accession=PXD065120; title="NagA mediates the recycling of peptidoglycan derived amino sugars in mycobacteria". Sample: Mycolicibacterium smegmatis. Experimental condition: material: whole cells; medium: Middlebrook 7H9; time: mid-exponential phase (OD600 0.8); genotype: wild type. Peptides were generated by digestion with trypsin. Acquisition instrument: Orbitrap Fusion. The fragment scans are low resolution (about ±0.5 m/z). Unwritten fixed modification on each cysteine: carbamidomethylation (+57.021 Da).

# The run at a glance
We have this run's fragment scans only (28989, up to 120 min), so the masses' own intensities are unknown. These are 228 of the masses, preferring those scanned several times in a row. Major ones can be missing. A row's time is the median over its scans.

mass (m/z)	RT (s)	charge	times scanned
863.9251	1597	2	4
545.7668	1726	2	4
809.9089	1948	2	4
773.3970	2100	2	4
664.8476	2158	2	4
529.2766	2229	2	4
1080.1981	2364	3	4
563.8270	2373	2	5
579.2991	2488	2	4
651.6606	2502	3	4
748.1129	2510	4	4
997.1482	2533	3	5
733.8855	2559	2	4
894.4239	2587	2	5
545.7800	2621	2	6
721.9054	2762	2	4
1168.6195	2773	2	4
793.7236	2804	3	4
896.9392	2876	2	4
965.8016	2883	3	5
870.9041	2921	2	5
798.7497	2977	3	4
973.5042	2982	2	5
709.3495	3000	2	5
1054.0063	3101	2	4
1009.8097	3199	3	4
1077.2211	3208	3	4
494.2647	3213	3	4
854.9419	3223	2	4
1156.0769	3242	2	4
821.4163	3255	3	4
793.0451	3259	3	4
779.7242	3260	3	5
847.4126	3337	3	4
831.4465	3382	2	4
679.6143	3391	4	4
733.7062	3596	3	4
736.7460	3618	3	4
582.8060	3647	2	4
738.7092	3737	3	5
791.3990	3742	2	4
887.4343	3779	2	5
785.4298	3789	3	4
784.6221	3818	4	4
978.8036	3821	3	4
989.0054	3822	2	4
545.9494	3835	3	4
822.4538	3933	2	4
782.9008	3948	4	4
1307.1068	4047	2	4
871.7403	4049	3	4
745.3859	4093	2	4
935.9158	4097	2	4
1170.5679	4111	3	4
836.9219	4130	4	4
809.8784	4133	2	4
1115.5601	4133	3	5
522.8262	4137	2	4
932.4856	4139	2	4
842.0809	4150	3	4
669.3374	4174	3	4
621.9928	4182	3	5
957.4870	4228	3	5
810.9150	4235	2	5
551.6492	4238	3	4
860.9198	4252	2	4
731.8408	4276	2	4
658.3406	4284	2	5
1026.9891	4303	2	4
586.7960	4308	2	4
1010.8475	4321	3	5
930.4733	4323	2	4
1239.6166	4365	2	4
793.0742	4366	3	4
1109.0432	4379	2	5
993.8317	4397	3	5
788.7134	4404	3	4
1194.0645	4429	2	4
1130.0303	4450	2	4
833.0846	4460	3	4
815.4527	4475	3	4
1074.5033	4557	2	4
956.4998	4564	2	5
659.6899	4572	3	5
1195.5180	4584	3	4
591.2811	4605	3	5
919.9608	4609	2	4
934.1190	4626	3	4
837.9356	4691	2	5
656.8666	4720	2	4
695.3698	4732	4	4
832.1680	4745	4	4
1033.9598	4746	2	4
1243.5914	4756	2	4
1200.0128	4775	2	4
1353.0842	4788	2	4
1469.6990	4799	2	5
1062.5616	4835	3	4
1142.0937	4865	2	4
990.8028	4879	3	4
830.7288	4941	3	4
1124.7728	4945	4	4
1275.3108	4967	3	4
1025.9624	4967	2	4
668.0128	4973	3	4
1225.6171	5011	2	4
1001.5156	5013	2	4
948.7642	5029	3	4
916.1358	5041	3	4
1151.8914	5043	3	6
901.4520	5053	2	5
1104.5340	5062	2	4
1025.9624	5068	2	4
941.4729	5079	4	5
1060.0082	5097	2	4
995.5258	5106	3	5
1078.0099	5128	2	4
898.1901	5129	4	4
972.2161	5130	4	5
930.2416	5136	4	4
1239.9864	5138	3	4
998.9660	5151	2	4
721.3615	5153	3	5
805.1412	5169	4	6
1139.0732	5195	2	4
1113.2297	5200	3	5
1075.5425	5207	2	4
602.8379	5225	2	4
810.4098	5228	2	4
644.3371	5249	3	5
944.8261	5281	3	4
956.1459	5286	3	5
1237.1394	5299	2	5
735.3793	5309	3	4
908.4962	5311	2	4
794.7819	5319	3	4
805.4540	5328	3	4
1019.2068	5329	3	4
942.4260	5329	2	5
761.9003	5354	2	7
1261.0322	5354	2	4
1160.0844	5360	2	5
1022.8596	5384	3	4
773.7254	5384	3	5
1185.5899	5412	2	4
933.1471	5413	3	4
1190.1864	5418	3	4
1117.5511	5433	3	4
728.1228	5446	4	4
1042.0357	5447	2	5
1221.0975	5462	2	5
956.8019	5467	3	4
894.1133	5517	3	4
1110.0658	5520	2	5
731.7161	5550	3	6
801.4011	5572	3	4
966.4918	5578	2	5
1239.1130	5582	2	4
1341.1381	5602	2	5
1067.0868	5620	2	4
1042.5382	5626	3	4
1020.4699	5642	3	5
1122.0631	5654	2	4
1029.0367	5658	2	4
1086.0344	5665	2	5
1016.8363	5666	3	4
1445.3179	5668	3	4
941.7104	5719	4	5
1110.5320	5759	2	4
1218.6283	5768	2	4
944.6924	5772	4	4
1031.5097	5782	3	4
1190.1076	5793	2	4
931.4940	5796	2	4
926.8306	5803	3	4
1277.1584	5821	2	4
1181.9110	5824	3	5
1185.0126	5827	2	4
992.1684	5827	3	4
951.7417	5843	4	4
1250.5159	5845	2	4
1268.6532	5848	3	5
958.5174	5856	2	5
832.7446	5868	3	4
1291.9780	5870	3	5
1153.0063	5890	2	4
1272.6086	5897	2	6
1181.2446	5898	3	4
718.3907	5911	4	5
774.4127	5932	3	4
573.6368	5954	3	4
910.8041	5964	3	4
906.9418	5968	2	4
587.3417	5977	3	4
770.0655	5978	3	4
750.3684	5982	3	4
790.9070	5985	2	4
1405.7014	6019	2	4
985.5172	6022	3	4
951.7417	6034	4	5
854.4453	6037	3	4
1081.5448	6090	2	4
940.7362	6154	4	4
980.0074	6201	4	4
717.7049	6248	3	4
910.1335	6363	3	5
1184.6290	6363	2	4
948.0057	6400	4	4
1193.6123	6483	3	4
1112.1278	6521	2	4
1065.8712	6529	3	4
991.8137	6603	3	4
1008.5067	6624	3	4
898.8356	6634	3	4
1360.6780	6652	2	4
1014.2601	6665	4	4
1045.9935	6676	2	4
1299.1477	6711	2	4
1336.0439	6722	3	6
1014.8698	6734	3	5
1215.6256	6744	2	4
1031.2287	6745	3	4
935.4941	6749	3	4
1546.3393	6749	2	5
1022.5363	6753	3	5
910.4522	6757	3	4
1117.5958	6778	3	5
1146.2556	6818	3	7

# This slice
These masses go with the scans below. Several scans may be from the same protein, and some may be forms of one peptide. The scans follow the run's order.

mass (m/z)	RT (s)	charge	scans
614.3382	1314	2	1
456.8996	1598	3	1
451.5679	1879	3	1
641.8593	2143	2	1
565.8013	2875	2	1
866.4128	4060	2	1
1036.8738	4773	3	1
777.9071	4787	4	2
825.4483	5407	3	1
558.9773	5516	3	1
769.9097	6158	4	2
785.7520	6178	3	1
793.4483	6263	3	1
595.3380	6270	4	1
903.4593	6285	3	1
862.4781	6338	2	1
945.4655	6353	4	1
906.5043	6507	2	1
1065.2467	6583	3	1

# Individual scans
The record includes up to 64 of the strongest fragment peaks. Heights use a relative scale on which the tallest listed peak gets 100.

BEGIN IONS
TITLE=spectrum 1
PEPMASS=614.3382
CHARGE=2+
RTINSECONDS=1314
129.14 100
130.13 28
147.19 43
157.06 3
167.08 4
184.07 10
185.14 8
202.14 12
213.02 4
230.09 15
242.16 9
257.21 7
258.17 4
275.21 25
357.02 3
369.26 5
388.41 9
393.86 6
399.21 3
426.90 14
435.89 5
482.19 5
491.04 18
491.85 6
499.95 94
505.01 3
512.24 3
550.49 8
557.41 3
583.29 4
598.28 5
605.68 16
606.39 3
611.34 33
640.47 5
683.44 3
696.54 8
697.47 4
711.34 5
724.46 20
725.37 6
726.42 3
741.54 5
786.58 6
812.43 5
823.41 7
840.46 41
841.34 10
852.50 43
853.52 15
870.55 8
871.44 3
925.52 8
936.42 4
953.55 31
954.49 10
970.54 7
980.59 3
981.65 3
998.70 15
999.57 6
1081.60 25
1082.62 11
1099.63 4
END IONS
Matched peaks: 129.14 is y1-18, 499.95 is y8^2, 147.19 is y1, 840.46 is b7, 953.55 is b8, 275.21 is y2, 1081.60 is b9, 491.04 is y8-18^2, 605.68 is parent-18^2, 230.09 is b2, 998.70 is y8, 202.14 is a2, 1082.62 is b9 M+1, 841.34 is b7 M+1, 954.49 is b8 M+1, 388.41 is y3, 925.52 is a8, 823.41 is b7-17, 257.21 is y2-18, 393.86 is y6^2, 999.57 is y8 M+1, 786.58 is y6, 598.28 is b5, 711.34 is b6, 812.43 is a7, 936.42 is b8-17, 213.02 is b2-17, 683.44 is a6, 980.59 is y8-18, 557.41 is y9^2
Peptide candidates:
1) NDPDRLEIKK - confident, 99%
Source protein: Large ribosomal subunit protein bL33A (rpmG1, A0QS39)

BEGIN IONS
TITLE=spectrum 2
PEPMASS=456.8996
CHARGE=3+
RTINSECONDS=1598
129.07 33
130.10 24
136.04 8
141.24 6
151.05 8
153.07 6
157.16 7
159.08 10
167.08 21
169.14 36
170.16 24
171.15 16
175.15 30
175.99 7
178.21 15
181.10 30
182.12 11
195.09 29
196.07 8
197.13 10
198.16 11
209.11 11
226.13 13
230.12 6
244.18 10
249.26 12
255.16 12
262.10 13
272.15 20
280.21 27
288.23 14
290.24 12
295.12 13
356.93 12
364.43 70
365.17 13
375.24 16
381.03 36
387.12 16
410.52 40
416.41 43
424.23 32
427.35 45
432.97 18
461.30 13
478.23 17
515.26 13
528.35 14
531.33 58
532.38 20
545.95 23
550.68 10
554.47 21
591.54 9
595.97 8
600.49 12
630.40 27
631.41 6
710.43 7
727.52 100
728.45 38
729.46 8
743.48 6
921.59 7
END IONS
Matched peaks: 727.52 is y6, 364.43 is y6^2, 531.33 is y4, 416.41 is y3, 728.45 is y6 M+1, 175.15 is y1, 630.40 is y5, 554.47 is y9^2, 532.38 is y4 M+1, 432.97 is y7^2, 288.23 is y2, 461.30 is y8^2, 262.10 is b2, 159.08 is immonium W, 157.16 is y1-18, 921.59 is y8, 710.43 is y6-17, 631.41 is y5 M+1
Peptide candidates:
1) NM(ox)WGHPVDKLR - confident, 99%
Source protein: Acetyl-/propionyl-coenzyme A carboxylase AccE5 (MSMEI_1768, I7F9I8)

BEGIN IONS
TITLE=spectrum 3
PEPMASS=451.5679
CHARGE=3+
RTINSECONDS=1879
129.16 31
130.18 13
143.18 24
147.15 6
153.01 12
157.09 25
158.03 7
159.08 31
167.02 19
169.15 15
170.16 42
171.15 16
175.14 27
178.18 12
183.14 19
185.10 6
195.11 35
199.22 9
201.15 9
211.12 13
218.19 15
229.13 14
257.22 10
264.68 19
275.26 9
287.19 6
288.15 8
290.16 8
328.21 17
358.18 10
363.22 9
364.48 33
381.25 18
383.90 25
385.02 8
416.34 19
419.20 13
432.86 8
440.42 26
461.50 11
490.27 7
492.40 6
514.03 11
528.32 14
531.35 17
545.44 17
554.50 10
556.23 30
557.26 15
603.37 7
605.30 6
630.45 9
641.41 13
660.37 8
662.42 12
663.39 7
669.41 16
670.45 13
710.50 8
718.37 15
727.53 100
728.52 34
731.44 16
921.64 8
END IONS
Compared with scan 2, the neutral mass is about 16.00 Da lighter. Recurring here: that scan's y4, y5, y6, y6^2, y7^2, y8, y8^2 and y9^2.
Matched peaks: 727.53 is y6, 728.52 is y6 M+1, 364.48 is y6^2, 159.08 is immonium W, 175.14 is y1, 157.09 is y1-18, 416.34 is y3, 531.35 is y4, 218.19 is a2, 229.13 is b2-17, 211.12 is y5^3, 461.50 is y8^2, 554.50 is y9^2, 630.45 is y5, 288.15 is y2, 921.64 is y8, 432.86 is y7^2, 710.50 is y6-17
Peptide candidates:
1) NMWGHPVDKLR - confident, 99%
Source protein: Acetyl-/propionyl-coenzyme A carboxylase AccE5 (MSMEI_1768, I7F9I8)

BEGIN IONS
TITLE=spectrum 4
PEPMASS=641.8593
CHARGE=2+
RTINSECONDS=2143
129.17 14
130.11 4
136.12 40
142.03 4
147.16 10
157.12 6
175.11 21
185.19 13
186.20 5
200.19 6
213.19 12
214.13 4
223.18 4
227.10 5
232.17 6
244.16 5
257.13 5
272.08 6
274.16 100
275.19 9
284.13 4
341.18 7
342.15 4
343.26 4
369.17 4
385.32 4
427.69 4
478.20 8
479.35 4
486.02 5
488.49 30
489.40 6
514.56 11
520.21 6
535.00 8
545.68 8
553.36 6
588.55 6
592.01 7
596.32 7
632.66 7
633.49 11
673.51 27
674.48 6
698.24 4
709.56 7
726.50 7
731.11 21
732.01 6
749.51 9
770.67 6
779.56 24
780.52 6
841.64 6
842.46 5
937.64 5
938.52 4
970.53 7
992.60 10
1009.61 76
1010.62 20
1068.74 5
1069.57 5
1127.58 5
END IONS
Matched peaks: 274.16 is y2, 1009.61 is b9, 175.11 is y1, 1010.62 is b9 M+1, 129.17 is a1, 514.56 is y9^2 or b4, 992.60 is b9-17, 709.56 is b6-17, 726.50 is b6, 157.12 is y1-18, 257.13 is y2-17
Peptide candidates:
1) RVEELVPADVR - confident, 99%
Source protein: Bifunctional glutamine synthetase adenylyltransferase/adenylyl-removing enzyme (glnE, A0R082)

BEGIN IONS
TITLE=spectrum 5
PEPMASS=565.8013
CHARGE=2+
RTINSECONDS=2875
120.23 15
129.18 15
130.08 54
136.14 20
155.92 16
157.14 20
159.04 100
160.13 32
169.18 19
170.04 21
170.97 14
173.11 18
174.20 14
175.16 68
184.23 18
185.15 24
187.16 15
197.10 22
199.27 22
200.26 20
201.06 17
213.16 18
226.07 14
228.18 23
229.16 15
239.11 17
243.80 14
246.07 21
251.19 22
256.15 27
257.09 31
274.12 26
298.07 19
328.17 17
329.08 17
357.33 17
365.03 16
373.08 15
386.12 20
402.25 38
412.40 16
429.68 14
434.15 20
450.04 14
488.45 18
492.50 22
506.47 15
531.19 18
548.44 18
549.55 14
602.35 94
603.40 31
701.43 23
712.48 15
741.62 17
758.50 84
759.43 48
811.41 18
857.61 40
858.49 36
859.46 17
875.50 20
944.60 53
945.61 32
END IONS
Matched peaks: 602.35 is y5, 758.50 is y7, 175.16 is y1, 944.60 is y9, 759.43 is y7 M+1, 857.61 is y8, 402.25 is y3, 945.61 is y9 M+1, 603.40 is y5 M+1, 256.15 is b2-18, 274.12 is b2 or y2, 701.43 is y6, 246.07 is a2, 157.14 is y1-18, 531.19 is y4, 373.08 is b3
Peptide candidates:
1) WSVGVAEQVR - confident, 99%
Source protein: Bifunctional glutamine synthetase adenylyltransferase/adenylyl-removing enzyme (glnE, A0R082)

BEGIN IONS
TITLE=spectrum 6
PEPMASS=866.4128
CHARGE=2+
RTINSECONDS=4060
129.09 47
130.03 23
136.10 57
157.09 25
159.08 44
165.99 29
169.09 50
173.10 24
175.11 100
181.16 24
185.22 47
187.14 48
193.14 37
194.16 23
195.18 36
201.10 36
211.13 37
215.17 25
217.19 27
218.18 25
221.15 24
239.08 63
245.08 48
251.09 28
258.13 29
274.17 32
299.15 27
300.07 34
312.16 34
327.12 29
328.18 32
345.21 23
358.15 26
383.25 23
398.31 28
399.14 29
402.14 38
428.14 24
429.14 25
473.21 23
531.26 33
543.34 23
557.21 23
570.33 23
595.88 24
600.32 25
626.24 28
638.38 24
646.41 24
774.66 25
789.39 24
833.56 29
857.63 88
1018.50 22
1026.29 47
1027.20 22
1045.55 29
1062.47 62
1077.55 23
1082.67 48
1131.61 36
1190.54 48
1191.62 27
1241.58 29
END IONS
Matched peaks: 175.11 is y1, 857.63 is parent-18^2, 1062.47 is y8, 1190.54 is y9, 185.22 is b2, 159.08 is immonium W, 402.14 is y3, 300.07 is b3, 531.26 is y4, 1191.62 is y9 M+1, 429.14 is b4, 157.09 is a2 or y1-18, 646.41 is y5, 595.88 is y9^2
Peptide candidates:
1) LADELKDDWDELNR - confident, 99%
Source protein: Bifunctional glutamine synthetase adenylyltransferase/adenylyl-removing enzyme (glnE, A0R082)

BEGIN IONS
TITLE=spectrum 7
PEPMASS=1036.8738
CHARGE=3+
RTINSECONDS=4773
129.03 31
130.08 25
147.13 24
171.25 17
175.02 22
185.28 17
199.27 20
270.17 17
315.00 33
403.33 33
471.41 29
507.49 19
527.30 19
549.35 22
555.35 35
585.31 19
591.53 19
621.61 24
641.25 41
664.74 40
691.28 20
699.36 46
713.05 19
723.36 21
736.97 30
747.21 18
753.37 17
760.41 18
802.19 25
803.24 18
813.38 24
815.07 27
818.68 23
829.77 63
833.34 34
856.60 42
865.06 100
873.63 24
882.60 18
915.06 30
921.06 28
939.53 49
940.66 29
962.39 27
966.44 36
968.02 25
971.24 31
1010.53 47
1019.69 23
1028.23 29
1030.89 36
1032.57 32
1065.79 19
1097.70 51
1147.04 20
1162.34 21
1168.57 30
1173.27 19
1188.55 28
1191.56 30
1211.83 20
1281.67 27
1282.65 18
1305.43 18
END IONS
Matched peaks: 865.06 is b16^2, 829.77 is b15^2, 1097.70 is y12, 939.53 is y10, 1010.53 is y11, 699.36 is b13^2, 856.60 is y18^2, 966.44 is y29^3, 1030.89 is parent-18^3, 555.35 is b5, 971.24 is b18^2, 129.03 is y1-18, 1168.57 is y13, 471.41 is y4, 940.66 is y10 M+1, 1281.67 is y14, 147.13 is y1, 549.35 is y12^2, 1162.34 is b24-18^2, 691.28 is y15^2, 527.30 is a5, 1065.79 is y22^2, 882.60 is y9, 1282.65 is y14 M+1, 753.37 is b7, 185.28 is b3^2 or a2
Peptide candidates:
1) VLRGEPTPEEM(ox)AALM(ox)AVLASAGGGPAEPVKK - confident, 99%
Source protein: Acetyl-/propionyl-coenzyme A carboxylase AccE5 (MSMEI_1768, I7F9I8)

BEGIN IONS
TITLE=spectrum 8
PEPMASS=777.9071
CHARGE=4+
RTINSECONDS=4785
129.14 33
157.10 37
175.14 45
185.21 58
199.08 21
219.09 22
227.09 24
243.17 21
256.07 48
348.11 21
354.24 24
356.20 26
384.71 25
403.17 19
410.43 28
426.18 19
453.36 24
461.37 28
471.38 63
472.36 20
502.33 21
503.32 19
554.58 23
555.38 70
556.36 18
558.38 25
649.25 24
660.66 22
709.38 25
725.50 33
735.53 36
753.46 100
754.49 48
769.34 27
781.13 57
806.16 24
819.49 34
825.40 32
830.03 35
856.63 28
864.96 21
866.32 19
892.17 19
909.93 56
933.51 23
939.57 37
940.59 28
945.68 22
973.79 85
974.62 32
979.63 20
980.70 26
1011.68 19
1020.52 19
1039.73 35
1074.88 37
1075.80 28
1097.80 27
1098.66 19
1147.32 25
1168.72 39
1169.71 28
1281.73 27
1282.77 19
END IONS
The same neutral mass as scan 7, in a different charge state and at about the same time. Recurring here: that scan's b5, b7, b16^2, y4, y10, y13, y14 and y18^2.
Matched peaks: 753.46 is b7, 555.38 is b5, 471.38 is y4, 185.21 is a2, 754.49 is b7 M+1, 1168.72 is y13, 939.57 is y10, 129.14 is y1-18, 725.50 is a7, 825.40 is y8, 940.59 is y10 M+1, 856.63 is y18^2, 1169.71 is y13 M+1, 1281.73 is y14, 453.36 is y4-18, 864.96 is b16^2, 979.63 is b9, 472.36 is y4 M+1, 1282.77 is y14 M+1, 426.18 is b4 or b8^2, 892.17 is y19^2, 556.36 is b5 M+1
Peptide candidates:
1) VLRGEPTPEEM(ox)AALM(ox)AVLASAGGGPAEPVKK - confident, 99%
Source protein: Acetyl-/propionyl-coenzyme A carboxylase AccE5 (MSMEI_1768, I7F9I8)

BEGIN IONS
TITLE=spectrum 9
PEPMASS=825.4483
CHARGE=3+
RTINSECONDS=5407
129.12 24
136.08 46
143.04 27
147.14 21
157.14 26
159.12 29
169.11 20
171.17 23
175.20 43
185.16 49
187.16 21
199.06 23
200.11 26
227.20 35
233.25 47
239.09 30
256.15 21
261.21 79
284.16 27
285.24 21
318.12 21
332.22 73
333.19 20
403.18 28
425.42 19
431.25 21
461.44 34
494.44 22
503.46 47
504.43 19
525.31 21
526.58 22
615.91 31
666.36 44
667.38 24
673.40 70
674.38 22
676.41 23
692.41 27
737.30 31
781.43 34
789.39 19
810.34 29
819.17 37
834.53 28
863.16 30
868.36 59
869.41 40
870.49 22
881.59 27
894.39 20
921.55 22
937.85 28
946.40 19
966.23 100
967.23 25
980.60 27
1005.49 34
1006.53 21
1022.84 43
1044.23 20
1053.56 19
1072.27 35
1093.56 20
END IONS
Matched peaks: 966.23 is y18^2, 261.21 is b2, 332.22 is b3, 673.40 is y5, 233.25 is a2, 175.20 is y1, 1022.84 is y19^2, 1072.27 is y20^2, 615.91 is y10^2, 810.34 is y6, 159.12 is immonium W, 937.85 is y17^2, 881.59 is y7, 980.60 is y8, 157.14 is y1-18, 674.38 is y5 M+1, 431.25 is b4, 894.39 is y16^2, 1093.56 is y9
Peptide candidates:
1) LFAVLGSSLALGDHLVAHPQSWR - confident, 99%
Source protein: Bifunctional glutamine synthetase adenylyltransferase/adenylyl-removing enzyme (glnE, A0R082)

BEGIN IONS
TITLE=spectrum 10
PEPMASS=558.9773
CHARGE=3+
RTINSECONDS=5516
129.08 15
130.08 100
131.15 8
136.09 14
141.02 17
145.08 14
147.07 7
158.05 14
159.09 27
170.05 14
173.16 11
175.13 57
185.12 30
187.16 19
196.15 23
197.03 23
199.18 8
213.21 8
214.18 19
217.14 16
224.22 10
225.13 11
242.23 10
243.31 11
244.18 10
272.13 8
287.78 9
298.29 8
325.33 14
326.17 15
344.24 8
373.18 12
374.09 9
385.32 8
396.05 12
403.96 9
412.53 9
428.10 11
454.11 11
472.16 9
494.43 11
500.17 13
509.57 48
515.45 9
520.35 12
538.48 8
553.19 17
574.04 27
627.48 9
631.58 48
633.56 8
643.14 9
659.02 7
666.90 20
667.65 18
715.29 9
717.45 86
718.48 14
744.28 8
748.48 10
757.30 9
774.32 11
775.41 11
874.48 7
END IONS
Matched peaks: 717.45 is y12^2, 175.13 is y1, 509.57 is y8^2, 631.58 is y10^2, 574.04 is y9^2, 666.90 is y11^2, 214.18 is a2, 553.19 is parent-18^3, 326.17 is b3-17, 158.05 is y1-17, 520.35 is y4, 373.18 is y3, 225.13 is b2-17, 774.32 is y13^2, 224.22 is b2-18, 242.23 is b2, 748.48 is y6, 633.56 is y5
Peptide candidates:
1) QLTADEIRDLFVVR - confident, 99%
Source protein: GntR-family transcriptional regulator (MSMEI_0175, I7G1C0)

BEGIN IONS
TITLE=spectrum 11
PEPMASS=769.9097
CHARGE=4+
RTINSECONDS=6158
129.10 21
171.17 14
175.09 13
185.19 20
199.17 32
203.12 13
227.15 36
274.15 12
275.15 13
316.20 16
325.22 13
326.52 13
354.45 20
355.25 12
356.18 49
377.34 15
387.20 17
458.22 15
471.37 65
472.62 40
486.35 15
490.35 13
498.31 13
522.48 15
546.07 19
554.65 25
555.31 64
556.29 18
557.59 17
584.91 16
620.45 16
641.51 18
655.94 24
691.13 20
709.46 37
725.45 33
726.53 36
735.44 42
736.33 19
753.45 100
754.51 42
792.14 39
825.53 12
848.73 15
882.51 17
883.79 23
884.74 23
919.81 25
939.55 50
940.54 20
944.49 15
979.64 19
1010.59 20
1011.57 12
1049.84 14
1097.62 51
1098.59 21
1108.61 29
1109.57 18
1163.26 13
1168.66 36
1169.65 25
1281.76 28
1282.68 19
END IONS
Relative to scan 8, the neutral mass is about 31.99 Da lighter. Recurring here: that scan's b5, b7, b9, y4, y8, y10, y13 and y14.
Matched peaks: 753.45 is b7, 471.37 is y4, 555.31 is b5, 1097.62 is y12, 939.55 is y10, 735.44 is b7-18, 754.51 is b7 M+1, 792.14 is y17^2, 1168.66 is y13, 726.53 is y16^2, 725.45 is a7, 1108.61 is b10, 1281.76 is y14, 1169.65 is y13 M+1, 919.81 is y20^2, 655.94 is b12^2, 1098.59 is y12 M+1, 129.10 is y1-18, 1010.59 is y11, 940.54 is y10 M+1, 185.19 is a2 or b3^2, 691.13 is y15^2, 736.33 is b7-18 M+1, 979.64 is b9, 641.51 is y14^2, 1109.57 is b10 M+1, 556.29 is b5 M+1, 882.51 is y9, 620.45 is b11^2, 584.91 is y13^2, 848.73 is y18^2, 377.34 is b7^2, 1049.84 is y22^2, 490.35 is b9^2, 275.15 is y2, 1011.57 is y11 M+1, 825.53 is y8
Peptide candidates:
1) VLRGEPTPEEMAALMAVLASAGGGPAEPVKK - confident, 99%
Source protein: Acetyl-/propionyl-coenzyme A carboxylase AccE5 (MSMEI_1768, I7F9I8)

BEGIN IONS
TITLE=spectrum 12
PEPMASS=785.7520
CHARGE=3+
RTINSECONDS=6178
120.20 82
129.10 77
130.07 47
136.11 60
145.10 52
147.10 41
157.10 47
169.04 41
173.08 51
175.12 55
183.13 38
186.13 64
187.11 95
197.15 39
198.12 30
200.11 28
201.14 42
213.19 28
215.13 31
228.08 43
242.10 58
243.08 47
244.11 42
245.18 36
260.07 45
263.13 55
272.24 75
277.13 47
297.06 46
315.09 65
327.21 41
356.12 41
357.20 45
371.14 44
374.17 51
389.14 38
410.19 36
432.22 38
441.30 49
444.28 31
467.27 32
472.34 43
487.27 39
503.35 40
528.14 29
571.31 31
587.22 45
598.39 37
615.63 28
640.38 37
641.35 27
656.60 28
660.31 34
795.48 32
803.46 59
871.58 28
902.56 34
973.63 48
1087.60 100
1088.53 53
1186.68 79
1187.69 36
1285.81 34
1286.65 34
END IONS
Matched peaks: 1087.60 is y10, 1186.68 is y11, 129.10 is b2, 315.09 is b4, 186.13 is b3, 136.11 is immonium Y, 803.46 is y7, 175.12 is y1, 1088.53 is y10 M+1, 973.63 is y9, 157.10 is y1-18, 503.35 is y5, 432.22 is y4, 598.39 is b7, 640.38 is y6, 410.19 is b5-18, 1187.69 is y11 M+1, 902.56 is y8, 1285.81 is y12, 1286.65 is y12 M+1, 467.27 is b6-18
Peptide candidates:
1) GAGEIGIVGSASAVVNAVYHATGVR - confident, 99%
Source protein: Aldehyde oxidase and xanthine dehydrogenase molybdopterin binding protein (MSMEI_0667, I7FWT1)

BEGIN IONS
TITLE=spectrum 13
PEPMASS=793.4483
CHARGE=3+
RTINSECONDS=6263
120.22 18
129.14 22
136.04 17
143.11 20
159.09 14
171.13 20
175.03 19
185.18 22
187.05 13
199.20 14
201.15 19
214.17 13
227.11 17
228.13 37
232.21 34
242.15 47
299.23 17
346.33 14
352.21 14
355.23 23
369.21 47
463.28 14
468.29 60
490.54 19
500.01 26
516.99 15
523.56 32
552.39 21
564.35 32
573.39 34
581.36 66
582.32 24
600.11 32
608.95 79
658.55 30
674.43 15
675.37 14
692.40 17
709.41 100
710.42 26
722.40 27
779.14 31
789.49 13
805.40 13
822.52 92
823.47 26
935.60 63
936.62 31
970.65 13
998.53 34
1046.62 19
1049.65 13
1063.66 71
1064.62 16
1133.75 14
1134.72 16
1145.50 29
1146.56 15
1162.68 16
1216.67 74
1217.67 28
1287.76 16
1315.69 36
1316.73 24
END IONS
Matched peaks: 709.41 is y6, 822.52 is y7, 608.95 is b12^2, 1216.67 is b12, 1063.66 is y9, 581.36 is y5, 935.60 is y8, 468.29 is y4, 369.21 is y3, 1315.69 is b13, 232.21 is y2, 998.53 is b10, 573.39 is b11^2, 564.35 is b11-18^2 or y5-17, 779.14 is b15^2, 936.62 is y8 M+1, 658.55 is b13^2, 1145.50 is b11, 1217.67 is b12 M+1, 722.40 is b14^2, 500.01 is b10^2, 823.47 is y7 M+1, 710.42 is y6 M+1, 1316.73 is b13 M+1, 582.32 is y5 M+1, 355.23 is y6^2, 185.18 is y3^2, 143.11 is a2, 171.13 is b2, 1046.62 is y9-17, 175.03 is y1, 120.22 is immonium F, 692.40 is y6-17, 1064.62 is y9 M+1, 1162.68 is y10, 1146.56 is b11 M+1, 352.21 is y3-17, 214.17 is y2-18, 805.40 is y14^2 or y7-17
Peptide candidates:
1) LGTGGLRDVEFAVQLLQLVHGR - confident, 99%
Source protein: Bifunctional glutamine synthetase adenylyltransferase/adenylyl-removing enzyme (glnE, A0R082)

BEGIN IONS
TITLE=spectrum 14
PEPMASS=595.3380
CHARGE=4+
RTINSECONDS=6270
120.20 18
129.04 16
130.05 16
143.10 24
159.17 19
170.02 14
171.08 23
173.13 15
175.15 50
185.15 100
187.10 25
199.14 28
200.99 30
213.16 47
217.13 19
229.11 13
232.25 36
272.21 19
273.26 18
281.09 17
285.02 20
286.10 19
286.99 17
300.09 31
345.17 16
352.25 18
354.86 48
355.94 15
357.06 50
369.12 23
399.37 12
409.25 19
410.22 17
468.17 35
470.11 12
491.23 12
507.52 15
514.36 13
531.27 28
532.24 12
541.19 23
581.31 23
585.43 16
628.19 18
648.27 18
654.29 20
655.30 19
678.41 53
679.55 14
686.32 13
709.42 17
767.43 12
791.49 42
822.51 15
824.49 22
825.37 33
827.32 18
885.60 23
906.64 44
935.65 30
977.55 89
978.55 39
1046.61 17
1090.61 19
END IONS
Same neutral mass as scan 13, in a different charge state and at about the same time. Recurring here: that scan's y2, y3, y3^2, y4, y5, y6, y7 and y8.
Matched peaks: 185.15 is y3^2, 175.15 is y1, 232.25 is y2, 468.17 is y4, 935.65 is y8, 143.10 is a2, 369.12 is y3, 581.31 is y5, 171.08 is b2, 272.21 is b3, 120.20 is immonium F, 709.42 is y6, 1046.61 is y9-17, 822.51 is y7
Peptide candidates:
1) LGTGGLRDVEFAVQLLQLVHGR - confident, 99%
Source protein: Bifunctional glutamine synthetase adenylyltransferase/adenylyl-removing enzyme (glnE, A0R082)

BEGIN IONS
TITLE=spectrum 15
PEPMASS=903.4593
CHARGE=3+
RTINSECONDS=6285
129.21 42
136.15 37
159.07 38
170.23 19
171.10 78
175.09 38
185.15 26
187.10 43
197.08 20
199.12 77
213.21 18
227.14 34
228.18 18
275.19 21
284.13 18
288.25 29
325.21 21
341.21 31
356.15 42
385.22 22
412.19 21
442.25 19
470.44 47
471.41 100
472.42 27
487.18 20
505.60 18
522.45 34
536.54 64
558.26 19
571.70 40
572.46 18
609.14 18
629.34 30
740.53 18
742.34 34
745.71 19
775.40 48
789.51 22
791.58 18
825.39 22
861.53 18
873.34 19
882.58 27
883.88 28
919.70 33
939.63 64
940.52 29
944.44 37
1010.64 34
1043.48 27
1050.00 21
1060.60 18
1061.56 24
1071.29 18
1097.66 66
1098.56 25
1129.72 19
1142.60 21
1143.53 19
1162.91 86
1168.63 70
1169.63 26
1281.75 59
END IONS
Relative to scan 11, the neutral mass is about 368.25 Da lighter. The peaks in common include scan 11's y4, y9, y10, y11, y12, y13, y20^2 and y22^2. Moved by the same mass: scan 11's b5 to 187.10 (b2 here), b7 to 385.22 (b4 here).
Matched peaks: 471.41 is y4, 1162.91 is y24^2, 1168.63 is y13, 1097.66 is y12, 939.63 is y10, 1281.75 is y14 or b27^2, 470.44 is y10^2, 187.10 is b2, 129.21 is y1-18, 159.07 is a2, 1010.64 is y11, 919.70 is y20^2, 940.52 is y10 M+1, 472.42 is y4 M+1, 882.58 is y9, 1169.63 is y13 M+1, 1098.56 is y12 M+1, 385.22 is b4, 1050.00 is y22^2, 275.19 is y2, 284.13 is b3
Peptide candidates:
1) GEPTPEEMAALMAVLASAGGGPAEPVKK - confident, 99%
Source protein: Acetyl-/propionyl-coenzyme A carboxylase AccE5 (MSMEI_1768, I7F9I8)

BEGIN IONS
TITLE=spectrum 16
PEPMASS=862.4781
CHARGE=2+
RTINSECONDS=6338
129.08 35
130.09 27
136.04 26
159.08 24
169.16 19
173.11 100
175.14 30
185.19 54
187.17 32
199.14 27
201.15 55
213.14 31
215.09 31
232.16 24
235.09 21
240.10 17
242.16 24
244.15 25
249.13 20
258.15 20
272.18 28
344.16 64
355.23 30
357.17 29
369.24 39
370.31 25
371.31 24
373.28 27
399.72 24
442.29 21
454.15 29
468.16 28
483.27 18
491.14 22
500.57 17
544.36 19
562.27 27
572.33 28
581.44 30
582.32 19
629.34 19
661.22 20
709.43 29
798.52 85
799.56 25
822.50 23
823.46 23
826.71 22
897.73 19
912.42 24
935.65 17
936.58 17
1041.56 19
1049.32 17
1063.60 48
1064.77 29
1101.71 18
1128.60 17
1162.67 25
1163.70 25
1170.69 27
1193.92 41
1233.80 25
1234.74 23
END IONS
Against scan 14, the neutral mass is about 654.38 Da lighter. Recurring here: that scan's y1, y2, y3, y5, y6, y7 and y8.
Matched peaks: 344.16 is b3, 1063.60 is y9, 369.24 is y3, 187.17 is a2, 215.09 is b2, 175.14 is y1, 581.44 is y5, 709.43 is y6, 1064.77 is y9 M+1, 562.27 is b5, 1162.67 is y10, 1233.80 is y11, 232.16 is y2, 822.50 is y7, 1234.74 is y11 M+1, 491.14 is b4, 661.22 is b6, 935.65 is y8
Peptide candidates:
1) DVEFAVQLLQLVHGR - confident, 99%
Source protein: Bifunctional glutamine synthetase adenylyltransferase/adenylyl-removing enzyme (glnE, A0R082)

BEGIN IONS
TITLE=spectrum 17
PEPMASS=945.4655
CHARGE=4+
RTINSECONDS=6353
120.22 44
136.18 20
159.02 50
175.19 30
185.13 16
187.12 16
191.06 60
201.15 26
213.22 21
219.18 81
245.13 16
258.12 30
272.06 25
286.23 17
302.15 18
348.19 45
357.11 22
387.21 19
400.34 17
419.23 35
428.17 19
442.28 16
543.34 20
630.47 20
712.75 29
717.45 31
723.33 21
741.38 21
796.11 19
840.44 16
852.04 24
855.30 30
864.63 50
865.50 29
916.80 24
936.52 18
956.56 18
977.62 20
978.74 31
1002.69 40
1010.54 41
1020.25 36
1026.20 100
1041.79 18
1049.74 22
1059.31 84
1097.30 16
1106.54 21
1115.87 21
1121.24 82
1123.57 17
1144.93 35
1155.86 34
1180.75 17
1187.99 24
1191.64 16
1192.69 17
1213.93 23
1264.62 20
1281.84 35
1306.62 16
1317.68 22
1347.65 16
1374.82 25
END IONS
Matched peaks: 1026.20 is y28^3, 1059.31 is y29^3, 1121.24 is y30^3, 219.18 is b2, 191.06 is a2, 159.02 is immonium W, 864.63 is y8 or y15^2, 348.19 is b3, 120.22 is immonium F, 419.23 is b4, 1281.84 is y23^2, 1144.93 is y31^3 or b31^3, 1155.86 is y21^2, 717.45 is y7, 978.74 is y26^3, 175.19 is y1, 258.12 is y2-18, 201.15 is b2-18, 1187.99 is y32^3, 916.80 is y25^3, 977.62 is y9, 630.47 is y6, 543.34 is y5, 796.11 is y14^2, 1041.79 is y19^2, 956.56 is y17^2, 1097.30 is y20-18^2, 1306.62 is y12, 1191.64 is y11
Peptide candidates:
1) FAEAWVAAWNAHDVEAVLAHFHDDVLFSSPVATR - confident, 99%
Source protein: SnoaL-like domain-containing protein (MSMEI_1397, I7F8I7)

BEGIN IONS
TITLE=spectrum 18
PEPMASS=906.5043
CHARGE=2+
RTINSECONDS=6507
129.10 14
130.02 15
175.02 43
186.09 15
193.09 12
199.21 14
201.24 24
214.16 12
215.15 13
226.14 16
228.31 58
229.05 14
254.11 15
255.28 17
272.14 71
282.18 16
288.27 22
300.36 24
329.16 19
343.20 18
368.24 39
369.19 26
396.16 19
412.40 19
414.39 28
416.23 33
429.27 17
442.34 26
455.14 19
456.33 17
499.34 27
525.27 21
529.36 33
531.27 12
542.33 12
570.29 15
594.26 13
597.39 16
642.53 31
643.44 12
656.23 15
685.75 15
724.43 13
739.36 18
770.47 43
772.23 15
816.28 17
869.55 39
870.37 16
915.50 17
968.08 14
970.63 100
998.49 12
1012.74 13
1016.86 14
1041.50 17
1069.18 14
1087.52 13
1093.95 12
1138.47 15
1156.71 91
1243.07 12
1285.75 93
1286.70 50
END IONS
Matched peaks: 970.63 is y8, 1285.75 is y10, 1156.71 is y9, 228.31 is b3, 1286.70 is y10 M+1, 770.47 is y6, 175.02 is y1, 869.55 is y7, 416.23 is y3, 529.36 is y4, 642.53 is y5, 499.34 is a6, 288.27 is y2, 396.16 is b5-18, 915.50 is a9, 870.37 is y7 M+1, 656.23 is b7, 643.44 is y5 M+1
Peptide candidates:
1) GGLADIEWTVQLLQLR - confident, 99%
Source protein: Bifunctional glutamine synthetase adenylyltransferase/adenylyl-removing enzyme (glnE, A0R082)

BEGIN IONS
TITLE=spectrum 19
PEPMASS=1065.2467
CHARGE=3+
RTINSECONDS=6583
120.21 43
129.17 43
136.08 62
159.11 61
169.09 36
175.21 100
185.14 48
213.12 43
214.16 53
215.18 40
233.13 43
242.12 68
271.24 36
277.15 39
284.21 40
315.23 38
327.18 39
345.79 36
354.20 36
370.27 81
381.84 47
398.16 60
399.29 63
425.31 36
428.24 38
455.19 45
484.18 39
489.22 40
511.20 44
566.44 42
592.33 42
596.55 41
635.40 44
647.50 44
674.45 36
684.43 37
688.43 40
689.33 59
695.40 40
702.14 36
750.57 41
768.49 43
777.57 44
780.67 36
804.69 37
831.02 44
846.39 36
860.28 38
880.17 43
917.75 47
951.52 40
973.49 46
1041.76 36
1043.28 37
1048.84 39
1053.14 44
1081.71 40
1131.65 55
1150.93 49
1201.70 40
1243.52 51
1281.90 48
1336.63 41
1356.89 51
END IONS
Matched peaks: 175.21 is y1, 370.27 is b3, 242.12 is b2, 136.08 is immonium Y, 159.11 is immonium W, 1131.65 is y10, 214.16 is a2, 1243.52 is y22^2, 973.49 is y17^2, 596.55 is b5, 780.67 is y14^2
Peptide candidates:
1) IQQILLPTLLDWLSDTPDPDAGLLAYRR - fairly confident, 90%
Source protein: Bifunctional glutamine synthetase adenylyltransferase/adenylyl-removing enzyme (glnE, A0R082)

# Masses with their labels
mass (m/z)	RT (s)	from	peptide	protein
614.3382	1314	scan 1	NDPDRLEIKK	rpmG1
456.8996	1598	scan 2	NM(ox)WGHPVDKLR	Acetyl-/propionyl-coenzyme A carboxylase AccE5 (I7F9I8)
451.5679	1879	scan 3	NMWGHPVDKLR	Acetyl-/propionyl-coenzyme A carboxylase AccE5 (I7F9I8)
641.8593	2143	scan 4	RVEELVPADVR	glnE
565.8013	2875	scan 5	WSVGVAEQVR	glnE
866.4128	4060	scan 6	LADELKDDWDELNR	glnE
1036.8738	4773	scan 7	VLRGEPTPEEM(ox)AALM(ox)AVLASAGGGPAEPVKK	Acetyl-/propionyl-coenzyme A carboxylase AccE5 (I7F9I8)
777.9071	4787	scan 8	VLRGEPTPEEM(ox)AALM(ox)AVLASAGGGPAEPVKK	Acetyl-/propionyl-coenzyme A carboxylase AccE5 (I7F9I8)
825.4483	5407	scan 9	LFAVLGSSLALGDHLVAHPQSWR	glnE
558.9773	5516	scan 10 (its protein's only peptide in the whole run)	QLTADEIRDLFVVR	GntR-family transcriptional regulator (I7G1C0) (rests on one peptide)
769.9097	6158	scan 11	VLRGEPTPEEMAALMAVLASAGGGPAEPVKK	Acetyl-/propionyl-coenzyme A carboxylase AccE5 (I7F9I8)
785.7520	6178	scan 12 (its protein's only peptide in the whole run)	GAGEIGIVGSASAVVNAVYHATGVR	Aldehyde oxidase and xanthine dehydrogenase molybdopterin binding protein (I7FWT1) (rests on one peptide)
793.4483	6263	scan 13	LGTGGLRDVEFAVQLLQLVHGR	glnE
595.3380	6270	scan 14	LGTGGLRDVEFAVQLLQLVHGR	glnE
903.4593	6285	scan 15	GEPTPEEMAALMAVLASAGGGPAEPVKK	Acetyl-/propionyl-coenzyme A carboxylase AccE5 (I7F9I8)
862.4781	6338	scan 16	DVEFAVQLLQLVHGR	glnE
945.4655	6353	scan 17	FAEAWVAAWNAHDVEAVLAHFHDDVLFSSPVATR	SnoaL-like domain-containing protein (I7F8I7)
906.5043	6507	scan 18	GGLADIEWTVQLLQLR	glnE
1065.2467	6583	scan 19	IQQILLPTLLDWLSDTPDPDAGLLAYRR	glnE

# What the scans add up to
- Scans 2, 3, 7, 8, 11 and 15: 3 peptides of Acetyl-/propionyl-coenzyme A carboxylase AccE5 (MSMEI_1768, I7F9I8). These scans cover residues 32-62 and 65-75 of its 94 residues.
- Scans 4, 5, 6, 9, 13, 14, 16, 18 and 19: 8 peptides of Bifunctional glutamine synthetase adenylyltransferase/adenylyl-removing enzyme (glnE, A0R082). These scans cover residues 63-76, 88-110, 347-357, 363-384, 545-572, 756-765 and 880-895 of its 999 residues.